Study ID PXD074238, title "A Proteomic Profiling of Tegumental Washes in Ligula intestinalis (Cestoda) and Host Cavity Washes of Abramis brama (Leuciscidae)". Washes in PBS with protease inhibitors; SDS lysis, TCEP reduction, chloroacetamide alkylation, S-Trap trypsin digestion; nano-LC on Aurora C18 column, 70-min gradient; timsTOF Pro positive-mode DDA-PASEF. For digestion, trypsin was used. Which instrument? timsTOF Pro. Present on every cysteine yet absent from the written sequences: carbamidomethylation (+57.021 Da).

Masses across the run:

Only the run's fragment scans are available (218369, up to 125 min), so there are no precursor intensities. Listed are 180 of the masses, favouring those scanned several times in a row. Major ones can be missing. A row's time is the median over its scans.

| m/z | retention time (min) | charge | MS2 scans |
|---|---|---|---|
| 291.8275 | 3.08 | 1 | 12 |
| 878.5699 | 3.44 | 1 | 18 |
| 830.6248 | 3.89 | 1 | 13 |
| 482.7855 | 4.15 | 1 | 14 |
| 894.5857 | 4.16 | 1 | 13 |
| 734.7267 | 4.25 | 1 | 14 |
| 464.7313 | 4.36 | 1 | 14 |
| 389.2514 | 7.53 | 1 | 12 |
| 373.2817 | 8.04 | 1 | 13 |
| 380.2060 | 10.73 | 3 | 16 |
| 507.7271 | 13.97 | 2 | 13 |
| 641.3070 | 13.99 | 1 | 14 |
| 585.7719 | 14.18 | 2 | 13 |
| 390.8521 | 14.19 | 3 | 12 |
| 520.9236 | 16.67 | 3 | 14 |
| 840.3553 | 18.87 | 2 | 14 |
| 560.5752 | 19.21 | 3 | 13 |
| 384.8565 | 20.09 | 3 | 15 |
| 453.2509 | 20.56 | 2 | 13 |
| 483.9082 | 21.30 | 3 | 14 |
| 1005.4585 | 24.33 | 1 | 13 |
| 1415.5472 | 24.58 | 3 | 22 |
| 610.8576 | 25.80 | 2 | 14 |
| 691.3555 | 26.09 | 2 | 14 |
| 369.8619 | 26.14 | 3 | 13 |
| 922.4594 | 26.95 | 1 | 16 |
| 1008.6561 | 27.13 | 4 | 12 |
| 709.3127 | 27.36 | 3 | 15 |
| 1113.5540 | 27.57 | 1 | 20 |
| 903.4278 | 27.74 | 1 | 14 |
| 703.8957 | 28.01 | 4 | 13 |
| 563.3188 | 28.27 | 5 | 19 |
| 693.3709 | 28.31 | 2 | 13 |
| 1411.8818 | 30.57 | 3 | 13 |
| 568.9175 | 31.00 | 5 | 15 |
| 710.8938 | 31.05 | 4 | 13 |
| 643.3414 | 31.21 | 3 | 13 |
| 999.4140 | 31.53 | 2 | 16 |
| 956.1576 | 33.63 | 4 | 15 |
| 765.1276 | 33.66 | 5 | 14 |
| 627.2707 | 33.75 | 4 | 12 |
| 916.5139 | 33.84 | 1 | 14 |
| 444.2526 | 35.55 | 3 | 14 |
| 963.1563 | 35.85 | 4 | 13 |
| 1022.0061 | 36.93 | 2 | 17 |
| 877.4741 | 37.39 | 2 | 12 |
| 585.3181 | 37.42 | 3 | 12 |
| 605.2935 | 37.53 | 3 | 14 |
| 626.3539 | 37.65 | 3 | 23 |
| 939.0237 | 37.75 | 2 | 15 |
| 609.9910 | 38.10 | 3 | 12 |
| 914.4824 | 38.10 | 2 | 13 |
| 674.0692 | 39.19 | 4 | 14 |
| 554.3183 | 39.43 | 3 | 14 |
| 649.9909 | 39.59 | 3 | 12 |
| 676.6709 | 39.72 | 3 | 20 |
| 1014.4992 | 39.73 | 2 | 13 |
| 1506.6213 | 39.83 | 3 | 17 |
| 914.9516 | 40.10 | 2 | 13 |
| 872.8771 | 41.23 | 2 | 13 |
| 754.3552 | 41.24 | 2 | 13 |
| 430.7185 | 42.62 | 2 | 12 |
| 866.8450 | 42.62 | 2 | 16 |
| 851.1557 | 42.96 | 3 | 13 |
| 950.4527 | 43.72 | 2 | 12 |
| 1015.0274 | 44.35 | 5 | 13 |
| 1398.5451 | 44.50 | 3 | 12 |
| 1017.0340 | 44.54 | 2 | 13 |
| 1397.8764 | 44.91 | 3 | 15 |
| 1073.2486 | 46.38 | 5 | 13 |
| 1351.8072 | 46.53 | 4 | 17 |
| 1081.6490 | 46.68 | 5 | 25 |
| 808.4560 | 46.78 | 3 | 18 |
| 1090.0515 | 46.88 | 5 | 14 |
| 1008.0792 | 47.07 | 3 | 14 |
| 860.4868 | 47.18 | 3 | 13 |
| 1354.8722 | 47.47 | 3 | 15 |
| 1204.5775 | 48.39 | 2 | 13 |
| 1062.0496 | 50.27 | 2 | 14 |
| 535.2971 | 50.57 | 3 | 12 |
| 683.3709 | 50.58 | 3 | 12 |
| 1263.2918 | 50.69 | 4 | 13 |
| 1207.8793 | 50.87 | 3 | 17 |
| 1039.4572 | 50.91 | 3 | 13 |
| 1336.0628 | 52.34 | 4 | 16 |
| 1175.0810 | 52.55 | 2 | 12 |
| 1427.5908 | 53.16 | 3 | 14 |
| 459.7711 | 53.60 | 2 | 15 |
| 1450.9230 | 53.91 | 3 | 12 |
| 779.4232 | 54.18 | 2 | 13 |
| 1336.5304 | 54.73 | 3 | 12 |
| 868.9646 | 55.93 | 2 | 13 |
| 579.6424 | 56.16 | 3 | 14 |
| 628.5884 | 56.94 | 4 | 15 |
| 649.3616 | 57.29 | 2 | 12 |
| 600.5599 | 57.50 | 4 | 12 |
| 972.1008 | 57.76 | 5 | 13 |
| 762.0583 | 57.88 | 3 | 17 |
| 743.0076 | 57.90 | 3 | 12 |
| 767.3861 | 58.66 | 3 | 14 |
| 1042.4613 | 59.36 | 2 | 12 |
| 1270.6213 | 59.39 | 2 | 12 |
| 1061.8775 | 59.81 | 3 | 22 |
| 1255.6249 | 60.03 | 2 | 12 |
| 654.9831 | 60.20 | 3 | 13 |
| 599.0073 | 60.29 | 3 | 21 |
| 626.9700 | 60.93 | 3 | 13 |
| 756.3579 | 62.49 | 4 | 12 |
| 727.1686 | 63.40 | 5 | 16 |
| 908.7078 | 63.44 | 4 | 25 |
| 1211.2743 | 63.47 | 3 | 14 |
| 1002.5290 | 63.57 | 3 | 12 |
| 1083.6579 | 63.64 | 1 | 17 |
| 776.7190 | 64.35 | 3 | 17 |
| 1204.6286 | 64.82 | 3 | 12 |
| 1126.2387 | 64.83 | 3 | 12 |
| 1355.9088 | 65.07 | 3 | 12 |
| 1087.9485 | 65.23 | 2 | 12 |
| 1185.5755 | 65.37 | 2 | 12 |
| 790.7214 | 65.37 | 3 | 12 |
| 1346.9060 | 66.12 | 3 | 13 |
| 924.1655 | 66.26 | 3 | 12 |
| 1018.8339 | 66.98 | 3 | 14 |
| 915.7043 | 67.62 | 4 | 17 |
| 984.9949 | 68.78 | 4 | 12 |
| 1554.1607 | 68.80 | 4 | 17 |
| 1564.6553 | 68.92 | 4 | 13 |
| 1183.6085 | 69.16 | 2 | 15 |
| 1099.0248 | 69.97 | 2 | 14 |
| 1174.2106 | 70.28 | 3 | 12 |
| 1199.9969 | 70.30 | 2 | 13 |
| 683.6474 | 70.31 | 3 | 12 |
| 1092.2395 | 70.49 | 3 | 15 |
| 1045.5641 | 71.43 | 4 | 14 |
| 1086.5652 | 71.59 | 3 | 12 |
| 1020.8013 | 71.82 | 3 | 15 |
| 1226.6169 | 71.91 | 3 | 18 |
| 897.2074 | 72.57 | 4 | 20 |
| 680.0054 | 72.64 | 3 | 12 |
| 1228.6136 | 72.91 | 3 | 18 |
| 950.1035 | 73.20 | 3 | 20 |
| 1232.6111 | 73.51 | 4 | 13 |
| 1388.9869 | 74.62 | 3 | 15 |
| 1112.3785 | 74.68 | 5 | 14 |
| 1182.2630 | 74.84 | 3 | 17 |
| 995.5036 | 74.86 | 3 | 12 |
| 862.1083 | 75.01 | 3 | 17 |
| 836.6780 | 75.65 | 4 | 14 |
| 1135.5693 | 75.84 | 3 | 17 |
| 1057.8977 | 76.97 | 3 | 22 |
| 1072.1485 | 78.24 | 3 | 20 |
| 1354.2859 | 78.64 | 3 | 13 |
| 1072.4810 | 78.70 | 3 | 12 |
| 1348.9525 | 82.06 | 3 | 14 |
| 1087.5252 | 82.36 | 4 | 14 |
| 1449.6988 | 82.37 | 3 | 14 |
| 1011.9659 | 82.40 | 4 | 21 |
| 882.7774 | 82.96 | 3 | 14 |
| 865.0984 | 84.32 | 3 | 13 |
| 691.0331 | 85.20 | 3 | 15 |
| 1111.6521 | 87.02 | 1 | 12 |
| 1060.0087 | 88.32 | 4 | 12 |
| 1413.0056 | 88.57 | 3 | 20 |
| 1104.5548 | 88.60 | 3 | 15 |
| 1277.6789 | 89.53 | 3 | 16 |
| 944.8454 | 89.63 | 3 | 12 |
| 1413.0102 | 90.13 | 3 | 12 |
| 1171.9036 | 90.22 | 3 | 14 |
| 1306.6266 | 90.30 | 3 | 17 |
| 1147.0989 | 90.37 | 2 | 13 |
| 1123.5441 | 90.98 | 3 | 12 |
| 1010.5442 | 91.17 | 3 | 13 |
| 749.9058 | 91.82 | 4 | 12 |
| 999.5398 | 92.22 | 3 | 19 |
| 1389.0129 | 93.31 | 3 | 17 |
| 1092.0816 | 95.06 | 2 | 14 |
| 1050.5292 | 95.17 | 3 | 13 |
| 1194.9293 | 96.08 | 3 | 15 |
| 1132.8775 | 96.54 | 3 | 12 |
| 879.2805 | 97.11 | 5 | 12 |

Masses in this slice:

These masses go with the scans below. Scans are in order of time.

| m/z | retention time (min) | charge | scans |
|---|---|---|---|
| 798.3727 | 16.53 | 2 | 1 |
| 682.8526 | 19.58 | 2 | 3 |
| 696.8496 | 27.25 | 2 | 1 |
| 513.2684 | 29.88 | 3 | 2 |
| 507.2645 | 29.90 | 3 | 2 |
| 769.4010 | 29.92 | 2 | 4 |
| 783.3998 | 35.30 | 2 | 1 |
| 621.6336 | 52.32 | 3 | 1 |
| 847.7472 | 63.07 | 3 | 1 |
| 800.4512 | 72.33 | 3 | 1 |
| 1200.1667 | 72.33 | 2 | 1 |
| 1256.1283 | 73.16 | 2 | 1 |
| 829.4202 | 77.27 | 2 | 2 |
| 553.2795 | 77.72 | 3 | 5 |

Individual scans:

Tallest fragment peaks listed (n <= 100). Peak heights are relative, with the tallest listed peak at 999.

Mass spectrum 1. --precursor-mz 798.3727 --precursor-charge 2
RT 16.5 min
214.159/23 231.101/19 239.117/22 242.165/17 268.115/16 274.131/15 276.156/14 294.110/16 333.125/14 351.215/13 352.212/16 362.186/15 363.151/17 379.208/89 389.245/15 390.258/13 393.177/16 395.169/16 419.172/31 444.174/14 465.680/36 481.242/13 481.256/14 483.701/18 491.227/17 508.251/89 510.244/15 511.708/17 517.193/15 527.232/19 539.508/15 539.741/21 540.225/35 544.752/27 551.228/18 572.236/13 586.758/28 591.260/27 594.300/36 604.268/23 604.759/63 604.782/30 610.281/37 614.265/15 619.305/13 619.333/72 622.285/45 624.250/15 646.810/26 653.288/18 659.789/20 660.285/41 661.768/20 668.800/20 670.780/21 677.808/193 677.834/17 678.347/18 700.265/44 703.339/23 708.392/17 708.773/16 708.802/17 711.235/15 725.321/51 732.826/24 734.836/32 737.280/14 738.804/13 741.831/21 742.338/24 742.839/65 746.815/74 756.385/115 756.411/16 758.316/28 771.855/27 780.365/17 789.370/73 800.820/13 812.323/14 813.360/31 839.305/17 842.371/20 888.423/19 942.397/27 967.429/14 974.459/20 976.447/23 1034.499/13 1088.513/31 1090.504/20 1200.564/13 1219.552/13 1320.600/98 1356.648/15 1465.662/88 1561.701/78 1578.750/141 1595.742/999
Peak identities: y2 +EK (276.156), y3 +L (389.245), y5 +TE (619.333), y6 +H (756.385), y8 +SM (974.459), y9 +N (1088.513), y9++ (544.752), y11++ +HE (677.808), y12++ +Q (741.831), b3 +LQH (379.208), b4 +E (508.251), b5 +N (622.285), b9++ (539.741), b10++ +E (604.268), b11 +L (1320.600), b12++ +E (725.321), y11-H2O++ (668.800), y12-NH3 (1465.662), y12-H2O++ (732.826), b3-NH3 (362.186), b4-NH3 (491.227), a2 (214.159), a3 (351.215), a5 (594.300), p-H2O++ (789.370), p (1595.742), internal NSM (333.125), internal QHE (395.169), internal HTEL (481.242), y12++ isotope (742.338)
Matches:
  LQHENSMHTELEK | 99%

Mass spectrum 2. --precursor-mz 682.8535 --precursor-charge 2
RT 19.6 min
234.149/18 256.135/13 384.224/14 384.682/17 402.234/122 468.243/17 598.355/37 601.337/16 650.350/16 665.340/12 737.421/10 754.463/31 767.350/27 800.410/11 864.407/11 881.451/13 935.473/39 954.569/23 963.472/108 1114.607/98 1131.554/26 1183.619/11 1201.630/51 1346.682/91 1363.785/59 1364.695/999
Peak identities: y2 +SK (234.149), y4 +PA (402.234), y6 +PV (598.355), y7 +R (754.463), y9 +TV (954.569), y10 +C (1114.607), y11 +S (1201.630), b6 (767.350), b7 +P (864.407), b8 +V (963.472), b10 +PA (1131.554), y4-H2O (384.224), y7-NH3 (737.421), y11-H2O (1183.619), a8 (935.473), p (1364.695)
Matches:
  YSCTVRPVPASK | 99%

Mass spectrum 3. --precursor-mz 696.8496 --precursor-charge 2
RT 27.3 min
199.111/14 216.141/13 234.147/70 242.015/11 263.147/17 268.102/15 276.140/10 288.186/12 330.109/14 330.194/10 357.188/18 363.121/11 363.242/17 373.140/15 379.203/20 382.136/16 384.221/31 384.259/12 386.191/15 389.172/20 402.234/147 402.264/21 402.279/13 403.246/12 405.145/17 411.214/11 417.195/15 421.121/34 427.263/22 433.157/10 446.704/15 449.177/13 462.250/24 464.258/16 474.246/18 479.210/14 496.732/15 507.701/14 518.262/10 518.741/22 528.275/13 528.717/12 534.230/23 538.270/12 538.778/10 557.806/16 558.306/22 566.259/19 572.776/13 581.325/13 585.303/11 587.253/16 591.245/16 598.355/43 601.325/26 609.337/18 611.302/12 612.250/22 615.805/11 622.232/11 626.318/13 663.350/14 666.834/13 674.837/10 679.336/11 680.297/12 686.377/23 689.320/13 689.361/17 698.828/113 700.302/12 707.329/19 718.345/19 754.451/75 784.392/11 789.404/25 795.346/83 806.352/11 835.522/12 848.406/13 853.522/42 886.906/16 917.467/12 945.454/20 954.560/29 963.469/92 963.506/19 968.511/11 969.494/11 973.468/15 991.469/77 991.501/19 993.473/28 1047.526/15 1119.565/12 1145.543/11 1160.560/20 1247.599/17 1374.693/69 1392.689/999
Compared with scan 2, this peptide measures about 27.99 Da heavier. Recurring here: that scan's y2, y4, y6, y7 and y9. Moved by the same mass: that scan's b6 to 795.346, b8 to 991.469.
Peak identities: y2 +SK (234.147), y4 +PA (402.234), y6 +PV (598.355), y7 +R (754.451), y8 +V (853.522), y8++ (427.263), y9 +T (954.560), y10++ +C (557.806), y11++ +S (601.325), b6 (795.346), b7++ +P (446.704), b8 +V (991.469), y4-H2O (384.221), y6-NH3 (581.325), y8-H2O (835.522), b3-H2O (421.121), b6-H2O++ (389.172), b8-H2O (973.468), a8 (963.469), p (1392.689)
Matches:
  (fo)-YSCTVRPVPASK | 85%

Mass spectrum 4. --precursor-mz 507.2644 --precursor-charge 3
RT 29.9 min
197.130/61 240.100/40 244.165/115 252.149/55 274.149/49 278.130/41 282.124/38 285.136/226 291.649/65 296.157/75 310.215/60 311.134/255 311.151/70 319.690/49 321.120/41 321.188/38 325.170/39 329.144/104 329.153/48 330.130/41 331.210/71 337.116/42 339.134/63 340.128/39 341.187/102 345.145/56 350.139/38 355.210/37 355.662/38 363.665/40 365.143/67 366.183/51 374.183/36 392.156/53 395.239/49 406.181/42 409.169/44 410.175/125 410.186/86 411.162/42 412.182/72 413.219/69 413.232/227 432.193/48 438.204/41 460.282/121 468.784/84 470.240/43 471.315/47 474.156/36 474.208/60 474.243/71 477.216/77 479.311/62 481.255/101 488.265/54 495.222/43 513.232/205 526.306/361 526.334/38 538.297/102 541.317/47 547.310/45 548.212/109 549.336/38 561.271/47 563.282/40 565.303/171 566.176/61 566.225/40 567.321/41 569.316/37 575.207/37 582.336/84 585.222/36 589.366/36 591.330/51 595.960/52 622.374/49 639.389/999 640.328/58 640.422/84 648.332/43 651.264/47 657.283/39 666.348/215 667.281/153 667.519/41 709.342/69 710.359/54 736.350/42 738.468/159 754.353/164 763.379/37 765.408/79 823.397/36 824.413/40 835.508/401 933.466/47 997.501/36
Peak identities: y3 +THR (413.219), y4 +I (526.306), y5 +I (639.389), y6 +V (738.468), y7 +P (835.508), y8++ +T (468.784), y11++ +ASS (591.330), b4 (339.134), y5-NH3 (622.374), y10-NH3++ (547.310), y11-H2O++ (582.336), b4-H2O (321.120), b5-H2O (392.156), b7-H2O (566.225), a4 (311.134)
Matches:
  GD(-h2o)SPASSTPVIITHR | 55%
  GDS(-h2o)PASSTPVIITHR | 25%

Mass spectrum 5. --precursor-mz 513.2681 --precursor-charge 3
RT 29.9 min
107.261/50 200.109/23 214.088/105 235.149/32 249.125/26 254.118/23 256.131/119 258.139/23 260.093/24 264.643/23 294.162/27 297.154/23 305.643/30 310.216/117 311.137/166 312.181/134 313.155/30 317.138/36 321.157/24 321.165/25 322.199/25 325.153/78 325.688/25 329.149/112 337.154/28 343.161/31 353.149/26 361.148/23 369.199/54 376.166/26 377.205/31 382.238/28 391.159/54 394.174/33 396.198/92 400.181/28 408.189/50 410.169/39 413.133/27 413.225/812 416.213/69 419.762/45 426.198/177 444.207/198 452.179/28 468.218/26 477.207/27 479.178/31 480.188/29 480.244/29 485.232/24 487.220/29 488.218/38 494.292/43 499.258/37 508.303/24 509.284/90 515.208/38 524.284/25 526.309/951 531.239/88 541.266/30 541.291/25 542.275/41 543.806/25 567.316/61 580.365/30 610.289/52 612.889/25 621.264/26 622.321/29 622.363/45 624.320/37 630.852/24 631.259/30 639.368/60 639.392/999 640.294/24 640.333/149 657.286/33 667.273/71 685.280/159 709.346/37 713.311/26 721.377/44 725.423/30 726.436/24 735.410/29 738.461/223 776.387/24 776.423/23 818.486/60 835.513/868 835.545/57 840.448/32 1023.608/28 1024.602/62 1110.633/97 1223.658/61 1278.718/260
Peak identities: y2 +HR (312.181), y3 +T (413.225), y4 +I (526.309), y5 +I (639.392), y6 +V (738.461), y7 +P (835.513), y10 +SST (1110.633), y12 +PA (1278.718), b6 (515.208), y3-NH3 (396.198), y4-H2O (508.303), y4-NH3 (509.284), y5-NH3 (622.363), y7-NH3 (818.486), y12-H2O++ (630.852), b5-H2O (410.169), b8-H2O (685.280), internal SPA (256.131), internal SPAS (343.161), internal PASST (444.207)
Matches:
  GDSPASSTPVIITHR | 99%

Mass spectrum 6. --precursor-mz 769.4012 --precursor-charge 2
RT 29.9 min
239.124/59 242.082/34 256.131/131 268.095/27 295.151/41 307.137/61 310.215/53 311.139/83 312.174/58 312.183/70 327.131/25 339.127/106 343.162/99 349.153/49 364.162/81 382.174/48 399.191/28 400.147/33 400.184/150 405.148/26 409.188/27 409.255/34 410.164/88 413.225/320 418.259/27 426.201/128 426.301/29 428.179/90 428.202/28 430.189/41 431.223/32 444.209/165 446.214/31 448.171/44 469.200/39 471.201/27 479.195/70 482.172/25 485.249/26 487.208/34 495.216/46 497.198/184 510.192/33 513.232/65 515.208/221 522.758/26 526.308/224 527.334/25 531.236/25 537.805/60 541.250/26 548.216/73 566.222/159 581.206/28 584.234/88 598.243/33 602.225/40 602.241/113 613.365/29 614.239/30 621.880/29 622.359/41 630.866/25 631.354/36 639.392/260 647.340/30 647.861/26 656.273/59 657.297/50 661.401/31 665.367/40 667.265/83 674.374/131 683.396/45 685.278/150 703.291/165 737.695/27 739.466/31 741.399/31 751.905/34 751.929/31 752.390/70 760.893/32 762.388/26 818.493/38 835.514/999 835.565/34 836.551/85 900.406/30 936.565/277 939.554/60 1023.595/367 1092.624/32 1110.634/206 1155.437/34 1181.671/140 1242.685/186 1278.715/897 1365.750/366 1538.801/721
The same neutral mass as scan 5, at another charge and at about the same time. The peaks in common include scan 5's b6, y2, y3, y4, y5, y7, y10 and y12.
Peak identities: y2 +HR (312.174), y3 +T (413.225), y4 +I (526.308), y5 +I (639.392), y7 +PV (835.514), y7++ (418.259), y8 +T (936.565), y9 +S (1023.595), y10 +S (1110.634), y11 +A (1181.671), y12 +P (1278.715), y13 +S (1365.750), b5 (428.179), b6 +S (515.208), b7 +S (602.241), b8 +T (703.291), y2-NH3 (295.151), y5-NH3 (622.359), y7-NH3 (818.493), y7-H2O++ (409.255), y10-H2O (1092.624), y12-NH3++ (631.354), y13-H2O++ (674.374), b4-H2O (339.127), b5-H2O (410.164), b6-H2O (497.198), b7-H2O (584.234), b8-H2O (685.278), a5 (400.184), p-NH3++ (760.893), internal SPA (256.131), internal PVI (310.215), internal SPAS (343.162), internal PASST (444.209), internal PVIITH (661.401)
Matches:
  GDSPASSTPVIITHR | 99%

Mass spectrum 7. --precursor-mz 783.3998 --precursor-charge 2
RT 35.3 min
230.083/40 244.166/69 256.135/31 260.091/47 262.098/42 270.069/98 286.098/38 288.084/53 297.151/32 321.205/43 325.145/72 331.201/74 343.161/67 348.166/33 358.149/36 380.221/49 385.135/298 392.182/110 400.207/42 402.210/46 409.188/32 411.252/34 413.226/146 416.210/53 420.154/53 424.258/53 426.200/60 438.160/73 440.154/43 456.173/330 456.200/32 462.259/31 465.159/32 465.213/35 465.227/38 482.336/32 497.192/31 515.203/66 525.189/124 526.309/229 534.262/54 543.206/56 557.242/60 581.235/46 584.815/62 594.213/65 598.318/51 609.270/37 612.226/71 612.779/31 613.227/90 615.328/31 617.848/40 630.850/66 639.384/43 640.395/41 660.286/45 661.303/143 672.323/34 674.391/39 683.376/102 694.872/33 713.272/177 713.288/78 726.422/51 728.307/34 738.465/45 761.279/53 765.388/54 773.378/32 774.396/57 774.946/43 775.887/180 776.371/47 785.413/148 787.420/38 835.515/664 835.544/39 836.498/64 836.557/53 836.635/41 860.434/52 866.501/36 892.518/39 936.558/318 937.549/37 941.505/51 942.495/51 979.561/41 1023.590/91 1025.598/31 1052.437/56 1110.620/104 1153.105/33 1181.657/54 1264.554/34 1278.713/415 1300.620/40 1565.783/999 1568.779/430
Relative to scan 6, the neutral mass is about 28.00 Da heavier. The peaks in common include scan 6's y4, y5, y7, y8, y9, y10, y11 and y12. Shifted by that mass: that scan's b5 to 456.173, b6 to 543.206.
Peak identities: y3 +THR (413.226), y4 +I (526.309), y5 +I (639.384), y6 +V (738.465), y7 +P (835.515), y8 +T (936.558), y9 +S (1023.590), y10 +S (1110.620), y11 +A (1181.657), y12 +P (1278.713), y13++ +S (683.376), b3 +(fo)-GDS (288.084), b4 +P (385.135), b5 +A (456.173), b6 +S (543.206), y12-H2O++ (630.850), b3-H2O (270.069), b5-H2O (438.160), b6-H2O (525.189), b7-H2O (612.226), b8-H2O (713.272), a3 (260.091), p-H2O++ (774.396), p (1565.783), internal SPAS (343.161)
Matches:
  (fo)-GDSPASSTPVIITHR | 85%

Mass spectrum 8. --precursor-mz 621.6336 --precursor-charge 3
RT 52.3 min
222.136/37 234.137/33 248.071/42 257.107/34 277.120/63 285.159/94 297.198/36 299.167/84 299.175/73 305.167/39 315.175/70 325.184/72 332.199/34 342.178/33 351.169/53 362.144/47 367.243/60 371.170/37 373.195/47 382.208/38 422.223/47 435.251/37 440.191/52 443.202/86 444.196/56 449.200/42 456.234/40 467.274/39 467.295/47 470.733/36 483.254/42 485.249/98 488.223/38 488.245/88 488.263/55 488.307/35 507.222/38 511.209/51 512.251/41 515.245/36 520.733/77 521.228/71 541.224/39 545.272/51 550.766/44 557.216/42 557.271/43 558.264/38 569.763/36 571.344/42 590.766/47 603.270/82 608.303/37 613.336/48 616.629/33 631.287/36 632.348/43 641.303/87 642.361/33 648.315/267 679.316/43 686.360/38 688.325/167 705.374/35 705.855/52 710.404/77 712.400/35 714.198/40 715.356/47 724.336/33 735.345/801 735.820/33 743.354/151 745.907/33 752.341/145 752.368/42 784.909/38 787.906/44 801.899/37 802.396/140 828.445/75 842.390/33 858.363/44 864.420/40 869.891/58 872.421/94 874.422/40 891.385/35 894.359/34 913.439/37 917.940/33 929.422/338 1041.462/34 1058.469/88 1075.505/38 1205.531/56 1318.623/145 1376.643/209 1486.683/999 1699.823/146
Peak identities: y3 +YFR (485.249), y4 +Y (648.315), y5 +S (735.345), y6 +H (872.421), y7 +G (929.422), y8 +E (1058.469), y9 +F (1205.531), y9++ (603.270), y10 +L (1318.623), y11++ +G (688.325), y12++ +Q (752.368), y13++ +V (801.899), y14 +P (1699.823), b4 (488.245), b5 +G (545.272), b11++ (608.303), y4-NH3 (631.287), y8-NH3 (1041.462), y8-H2O++ (520.733), y8-NH3++ (521.228), y11-H2O++ (679.316), y12-NH3 (1486.683), y12-H2O++ (743.354), b3-H2O (342.178), a3 (332.199), internal FE (277.120), internal PVQ (325.184), internal PVQG (382.208), internal PVQGLF (642.361)
Matches:
  YPVQGLFEGHSYYFR | 99%

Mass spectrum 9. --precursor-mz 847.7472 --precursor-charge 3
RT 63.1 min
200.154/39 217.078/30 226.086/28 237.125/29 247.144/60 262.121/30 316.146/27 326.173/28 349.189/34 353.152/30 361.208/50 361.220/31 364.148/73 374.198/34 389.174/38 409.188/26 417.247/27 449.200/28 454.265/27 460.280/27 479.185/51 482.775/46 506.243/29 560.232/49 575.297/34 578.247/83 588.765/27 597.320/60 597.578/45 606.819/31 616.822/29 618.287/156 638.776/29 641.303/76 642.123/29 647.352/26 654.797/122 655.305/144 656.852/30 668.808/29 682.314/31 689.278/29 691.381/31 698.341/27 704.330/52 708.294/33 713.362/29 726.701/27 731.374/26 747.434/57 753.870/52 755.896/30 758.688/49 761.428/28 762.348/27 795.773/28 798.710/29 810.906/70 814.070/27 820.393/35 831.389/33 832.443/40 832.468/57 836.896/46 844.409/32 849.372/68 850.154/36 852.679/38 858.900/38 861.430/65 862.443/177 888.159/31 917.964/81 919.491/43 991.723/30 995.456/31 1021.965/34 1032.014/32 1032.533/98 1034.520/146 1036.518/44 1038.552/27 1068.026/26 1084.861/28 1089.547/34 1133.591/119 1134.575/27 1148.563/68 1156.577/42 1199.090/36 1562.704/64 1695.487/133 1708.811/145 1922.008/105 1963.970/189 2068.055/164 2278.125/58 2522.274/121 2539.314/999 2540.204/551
Peak identities: y13++ (810.906), y14++ +T (861.430), y15++ +L (917.964), y16 +E (1963.970), y17++ +V (1032.014), y18++ +D (1089.547), y18+++ (726.701), b3 +FDT (364.148), b4 +D (479.185), b5 +V (578.247), b13 (1562.704), y10-NH3 (1156.577), b5-H2O (560.232), b6-H2O (689.278)
Matches:
  FDTDVELTYFHHGGILNYMIR | 80%

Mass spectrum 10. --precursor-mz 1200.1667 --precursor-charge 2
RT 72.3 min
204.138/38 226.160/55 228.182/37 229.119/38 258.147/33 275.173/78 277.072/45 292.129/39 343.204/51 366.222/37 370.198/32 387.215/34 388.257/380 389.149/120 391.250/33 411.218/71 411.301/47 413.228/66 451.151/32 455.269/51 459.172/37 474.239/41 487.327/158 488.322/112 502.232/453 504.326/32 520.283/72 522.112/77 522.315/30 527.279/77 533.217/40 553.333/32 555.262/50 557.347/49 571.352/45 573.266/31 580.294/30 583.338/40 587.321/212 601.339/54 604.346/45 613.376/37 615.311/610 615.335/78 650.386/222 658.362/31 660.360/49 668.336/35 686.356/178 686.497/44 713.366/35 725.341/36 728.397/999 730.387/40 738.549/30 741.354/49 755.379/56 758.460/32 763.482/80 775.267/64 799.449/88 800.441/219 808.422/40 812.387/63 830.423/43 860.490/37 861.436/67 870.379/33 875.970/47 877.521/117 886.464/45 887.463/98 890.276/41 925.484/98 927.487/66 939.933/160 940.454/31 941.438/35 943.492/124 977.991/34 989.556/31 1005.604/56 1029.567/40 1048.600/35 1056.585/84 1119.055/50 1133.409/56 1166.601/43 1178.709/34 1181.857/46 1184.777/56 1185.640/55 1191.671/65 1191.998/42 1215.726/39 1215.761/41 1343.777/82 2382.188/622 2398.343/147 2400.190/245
Peak identities: y2 +QK (275.173), y3 +L (388.257), y4 +V (487.327), y5 +Y (650.386), y6 +L (763.482), y7 +N (877.521), y10 +PLQ (1215.726), y11 +Q (1343.777), b3 +IIC (387.215), b4 +D (502.232), b5 +I (615.311), b6 +I (728.397), b7 +A (799.449), b8 +S (886.464), b9 +G (943.492), b10 +I (1056.585), y2-NH3 (258.147), y7-NH3 (860.490), b9-H2O (925.484), b11-H2O (1166.601), a4 (474.239), p-NH3++ (1191.671), internal DI (229.119), internal ICD (389.149)
Matches:
  IICDIIASGIQPLQNLYVLQK | 99%

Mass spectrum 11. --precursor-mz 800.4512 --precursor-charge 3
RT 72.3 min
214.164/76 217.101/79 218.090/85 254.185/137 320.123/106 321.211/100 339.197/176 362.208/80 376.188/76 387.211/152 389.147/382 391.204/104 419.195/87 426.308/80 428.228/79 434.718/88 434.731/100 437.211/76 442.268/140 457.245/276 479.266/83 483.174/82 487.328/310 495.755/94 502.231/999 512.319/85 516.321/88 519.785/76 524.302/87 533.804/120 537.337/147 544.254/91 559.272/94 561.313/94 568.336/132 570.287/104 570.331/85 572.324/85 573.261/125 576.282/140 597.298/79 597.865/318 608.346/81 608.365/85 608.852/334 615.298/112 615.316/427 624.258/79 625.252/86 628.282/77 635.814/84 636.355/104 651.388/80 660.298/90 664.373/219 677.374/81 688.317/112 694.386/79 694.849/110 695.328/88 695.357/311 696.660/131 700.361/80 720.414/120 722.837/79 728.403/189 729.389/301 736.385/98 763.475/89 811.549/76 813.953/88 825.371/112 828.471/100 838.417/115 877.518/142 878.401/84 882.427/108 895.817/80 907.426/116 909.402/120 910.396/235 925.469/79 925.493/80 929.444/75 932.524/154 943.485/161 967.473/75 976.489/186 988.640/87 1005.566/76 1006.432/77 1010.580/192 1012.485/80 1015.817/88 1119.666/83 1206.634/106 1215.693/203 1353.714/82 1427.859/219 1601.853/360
The same neutral mass as scan 10, in a different charge state and at about the same time. The peaks in common include scan 10's b3, b4, b5, b6, b9, y4, y6 and y7.
Peak identities: y4 (487.328), y6 +LY (763.475), y7 +N (877.518), y8 +Q (1005.566), y10 +PL (1215.693), y10++ (608.365), b3 +IIC (387.211), b4 +D (502.231), b5 +I (615.316), b6 +I (728.403), b9 +ASG (943.485), y12-NH3++ (720.414), b5-H2O (597.298), b9-H2O (925.469), internal ICD (389.147), internal PLQNLY (729.389)
Matches:
  IICDIIASGIQPLQNLYVLQK | 99%

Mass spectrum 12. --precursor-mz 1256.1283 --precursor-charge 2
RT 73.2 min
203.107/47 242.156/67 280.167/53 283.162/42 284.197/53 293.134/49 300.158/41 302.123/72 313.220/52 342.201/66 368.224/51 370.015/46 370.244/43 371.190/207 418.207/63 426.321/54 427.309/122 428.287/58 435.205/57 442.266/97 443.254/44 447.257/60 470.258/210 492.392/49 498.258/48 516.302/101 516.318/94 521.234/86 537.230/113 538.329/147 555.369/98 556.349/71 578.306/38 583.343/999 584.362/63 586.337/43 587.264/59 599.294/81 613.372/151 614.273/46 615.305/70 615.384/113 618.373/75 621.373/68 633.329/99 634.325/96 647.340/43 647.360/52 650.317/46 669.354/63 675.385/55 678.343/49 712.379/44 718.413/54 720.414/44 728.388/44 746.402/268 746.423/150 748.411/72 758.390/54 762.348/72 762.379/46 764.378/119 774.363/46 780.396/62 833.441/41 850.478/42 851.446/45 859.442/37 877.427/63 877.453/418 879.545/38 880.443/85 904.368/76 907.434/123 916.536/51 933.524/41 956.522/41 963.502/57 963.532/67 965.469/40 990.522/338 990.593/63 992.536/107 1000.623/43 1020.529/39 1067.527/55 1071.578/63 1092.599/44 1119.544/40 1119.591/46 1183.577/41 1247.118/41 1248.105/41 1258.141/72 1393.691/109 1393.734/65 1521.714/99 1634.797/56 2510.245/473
Peak identities: y4 (516.318), y5 +V (615.384), y8 +EYC (1067.527), y12 (1521.714), y13 +I (1634.797), b4 (371.190), b5 +V (470.258), b6 +I (583.343), b7 +Y (746.402), b8 +M (877.453), b9 +I (990.522), b10 +E (1119.591), y3-H2O (370.244), y6-NH3 (758.390), y19-NH3++ (1183.577), b7-H2O (728.388), b8-H2O (859.442), a5 (442.266), a7 (718.413), p-H2O++ (1247.118), internal LEV (342.201)
Matches:
  AGLEVIYMIEPIDEYCVQQLK | 99%

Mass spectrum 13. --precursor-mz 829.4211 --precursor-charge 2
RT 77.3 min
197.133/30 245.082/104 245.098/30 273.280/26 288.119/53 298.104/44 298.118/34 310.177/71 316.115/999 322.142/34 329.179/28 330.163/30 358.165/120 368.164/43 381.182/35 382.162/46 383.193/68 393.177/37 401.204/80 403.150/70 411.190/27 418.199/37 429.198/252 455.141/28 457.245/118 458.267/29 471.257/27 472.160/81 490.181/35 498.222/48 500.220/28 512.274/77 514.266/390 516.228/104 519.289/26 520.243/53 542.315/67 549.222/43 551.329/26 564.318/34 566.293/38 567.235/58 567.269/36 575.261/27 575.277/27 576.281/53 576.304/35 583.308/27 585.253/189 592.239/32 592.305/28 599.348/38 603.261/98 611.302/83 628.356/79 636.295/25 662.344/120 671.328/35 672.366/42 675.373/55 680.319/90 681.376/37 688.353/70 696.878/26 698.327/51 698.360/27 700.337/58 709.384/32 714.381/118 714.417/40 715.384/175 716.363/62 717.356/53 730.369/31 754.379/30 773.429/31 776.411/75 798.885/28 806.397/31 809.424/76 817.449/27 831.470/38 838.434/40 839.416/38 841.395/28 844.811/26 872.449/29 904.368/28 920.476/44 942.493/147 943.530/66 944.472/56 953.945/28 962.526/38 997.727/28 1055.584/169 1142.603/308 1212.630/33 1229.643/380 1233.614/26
Peak identities: y2 +YK (310.177), y3 +F (457.245), y4 +G (514.266), y6 +SL (714.381), y8 +LD (942.493), y9 +L (1055.584), y10 +S (1142.603), y11 +S (1229.643), b3 +ADE (316.115), b4 +I (429.198), b5 +S (516.228), b6 +S (603.261), b9 +LLD (944.472), y9-H2O++ (519.289), y11-NH3 (1212.630), b3-H2O (298.104), b4-H2O (411.190), b5-H2O (498.222), b6-H2O (585.253), b7-H2O (698.327), a3 (288.119), a4 (401.204)
Matches:
  ADEISSLLDSLGFYK | 99%

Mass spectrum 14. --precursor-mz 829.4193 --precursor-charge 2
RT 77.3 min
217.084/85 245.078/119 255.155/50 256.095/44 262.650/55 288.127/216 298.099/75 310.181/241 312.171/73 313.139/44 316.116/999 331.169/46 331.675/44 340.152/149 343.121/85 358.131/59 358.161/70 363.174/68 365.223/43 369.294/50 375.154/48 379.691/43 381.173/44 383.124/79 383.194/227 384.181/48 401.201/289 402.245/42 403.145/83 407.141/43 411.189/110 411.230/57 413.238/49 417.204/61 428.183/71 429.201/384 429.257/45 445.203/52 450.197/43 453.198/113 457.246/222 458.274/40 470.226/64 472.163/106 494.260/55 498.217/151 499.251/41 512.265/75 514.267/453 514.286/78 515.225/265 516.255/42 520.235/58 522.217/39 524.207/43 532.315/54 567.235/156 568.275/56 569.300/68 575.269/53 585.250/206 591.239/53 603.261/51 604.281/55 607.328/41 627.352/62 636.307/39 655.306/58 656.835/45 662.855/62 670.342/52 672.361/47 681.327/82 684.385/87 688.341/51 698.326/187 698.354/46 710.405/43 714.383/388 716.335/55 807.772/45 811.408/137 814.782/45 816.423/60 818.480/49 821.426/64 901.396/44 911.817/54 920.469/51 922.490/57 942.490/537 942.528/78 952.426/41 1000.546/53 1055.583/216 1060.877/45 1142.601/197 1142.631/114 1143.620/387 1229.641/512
Same precursor as scan 13 and at about the same time. Recurring here: that scan's y2, y3, y4, y6, y8, y9, y10 and y11.
Peak identities: y2 +YK (310.181), y3 +F (457.246), y4 +G (514.267), y5 +L (627.352), y6 +S (714.383), y8 +LD (942.490), y9 +L (1055.583), y10 +S (1142.601), y11 +S (1229.641), b3 +ADE (316.116), b4 +I (429.201), b6 +SS (603.261), b7 +L (716.335), y12-H2O++ (662.855), b3-H2O (298.099), b4-H2O (411.189), b5-H2O (498.217), b6-H2O (585.250), b7-H2O (698.326), b8-H2O (811.408), a4 (401.201), a6 (575.269), internal DE-CO (217.084), internal DE (245.078), internal DEI-H2O (340.152), internal DEI (358.161)
Matches:
  ADEISSLLDSLGFYK | 99%

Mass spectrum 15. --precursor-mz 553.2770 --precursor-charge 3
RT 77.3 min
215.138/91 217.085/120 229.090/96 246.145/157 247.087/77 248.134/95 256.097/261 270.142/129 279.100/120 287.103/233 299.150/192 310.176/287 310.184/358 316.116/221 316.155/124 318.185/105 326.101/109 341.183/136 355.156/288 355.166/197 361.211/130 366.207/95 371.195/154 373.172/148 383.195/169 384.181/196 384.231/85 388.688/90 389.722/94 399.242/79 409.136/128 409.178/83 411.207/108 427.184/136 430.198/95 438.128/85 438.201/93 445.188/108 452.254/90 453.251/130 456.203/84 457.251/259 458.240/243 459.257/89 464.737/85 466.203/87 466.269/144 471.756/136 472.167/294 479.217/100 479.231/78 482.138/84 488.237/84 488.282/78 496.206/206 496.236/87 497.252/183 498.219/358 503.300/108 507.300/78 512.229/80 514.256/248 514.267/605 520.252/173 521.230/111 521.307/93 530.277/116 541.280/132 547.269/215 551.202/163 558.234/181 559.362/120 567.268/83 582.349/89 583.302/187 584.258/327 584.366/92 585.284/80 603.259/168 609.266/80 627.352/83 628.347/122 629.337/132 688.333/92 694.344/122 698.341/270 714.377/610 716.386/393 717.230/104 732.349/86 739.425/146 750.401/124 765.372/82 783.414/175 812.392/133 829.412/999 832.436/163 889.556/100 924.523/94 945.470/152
Same neutral mass as scan 14, in a different charge state and at about the same time. Shared peaks include scan 14's b3, b6, y2, y3, y4, y5 and y6.
Peak identities: y2 +YK (310.176), y3 +F (457.251), y4 +G (514.267), y5 +L (627.352), y6 +S (714.377), y7 +D (829.412), y8++ +L (471.756), b3 +ADE (316.116), b6 +ISS (603.259), y7-NH3 (812.392), b5-H2O (498.219), b7-H2O (698.341), p-H2O+++ (547.269), internal DSLG (373.172)
Matches:
  ADEISSLLDSLGFYK | 99%

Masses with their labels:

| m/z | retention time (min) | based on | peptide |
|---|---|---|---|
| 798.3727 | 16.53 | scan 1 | LQHENSMHTELEK |
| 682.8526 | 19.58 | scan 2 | YSCTVRPVPASK |
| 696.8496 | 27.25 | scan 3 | (fo)-YSCTVRPVPASK |
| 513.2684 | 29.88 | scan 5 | GDSPASSTPVIITHR |
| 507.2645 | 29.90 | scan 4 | GD(-h2o)SPASSTPVIITHR (uncertain) |
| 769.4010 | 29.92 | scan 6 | GDSPASSTPVIITHR |
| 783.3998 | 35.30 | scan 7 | (fo)-GDSPASSTPVIITHR |
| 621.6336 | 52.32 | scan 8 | YPVQGLFEGHSYYFR |
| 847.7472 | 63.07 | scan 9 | FDTDVELTYFHHGGILNYMIR (uncertain) |
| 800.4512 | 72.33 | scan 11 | IICDIIASGIQPLQNLYVLQK |
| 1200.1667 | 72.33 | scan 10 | IICDIIASGIQPLQNLYVLQK |
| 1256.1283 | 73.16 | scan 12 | AGLEVIYMIEPIDEYCVQQLK |
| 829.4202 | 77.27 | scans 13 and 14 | ADEISSLLDSLGFYK |
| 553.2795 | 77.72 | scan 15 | ADEISSLLDSLGFYK |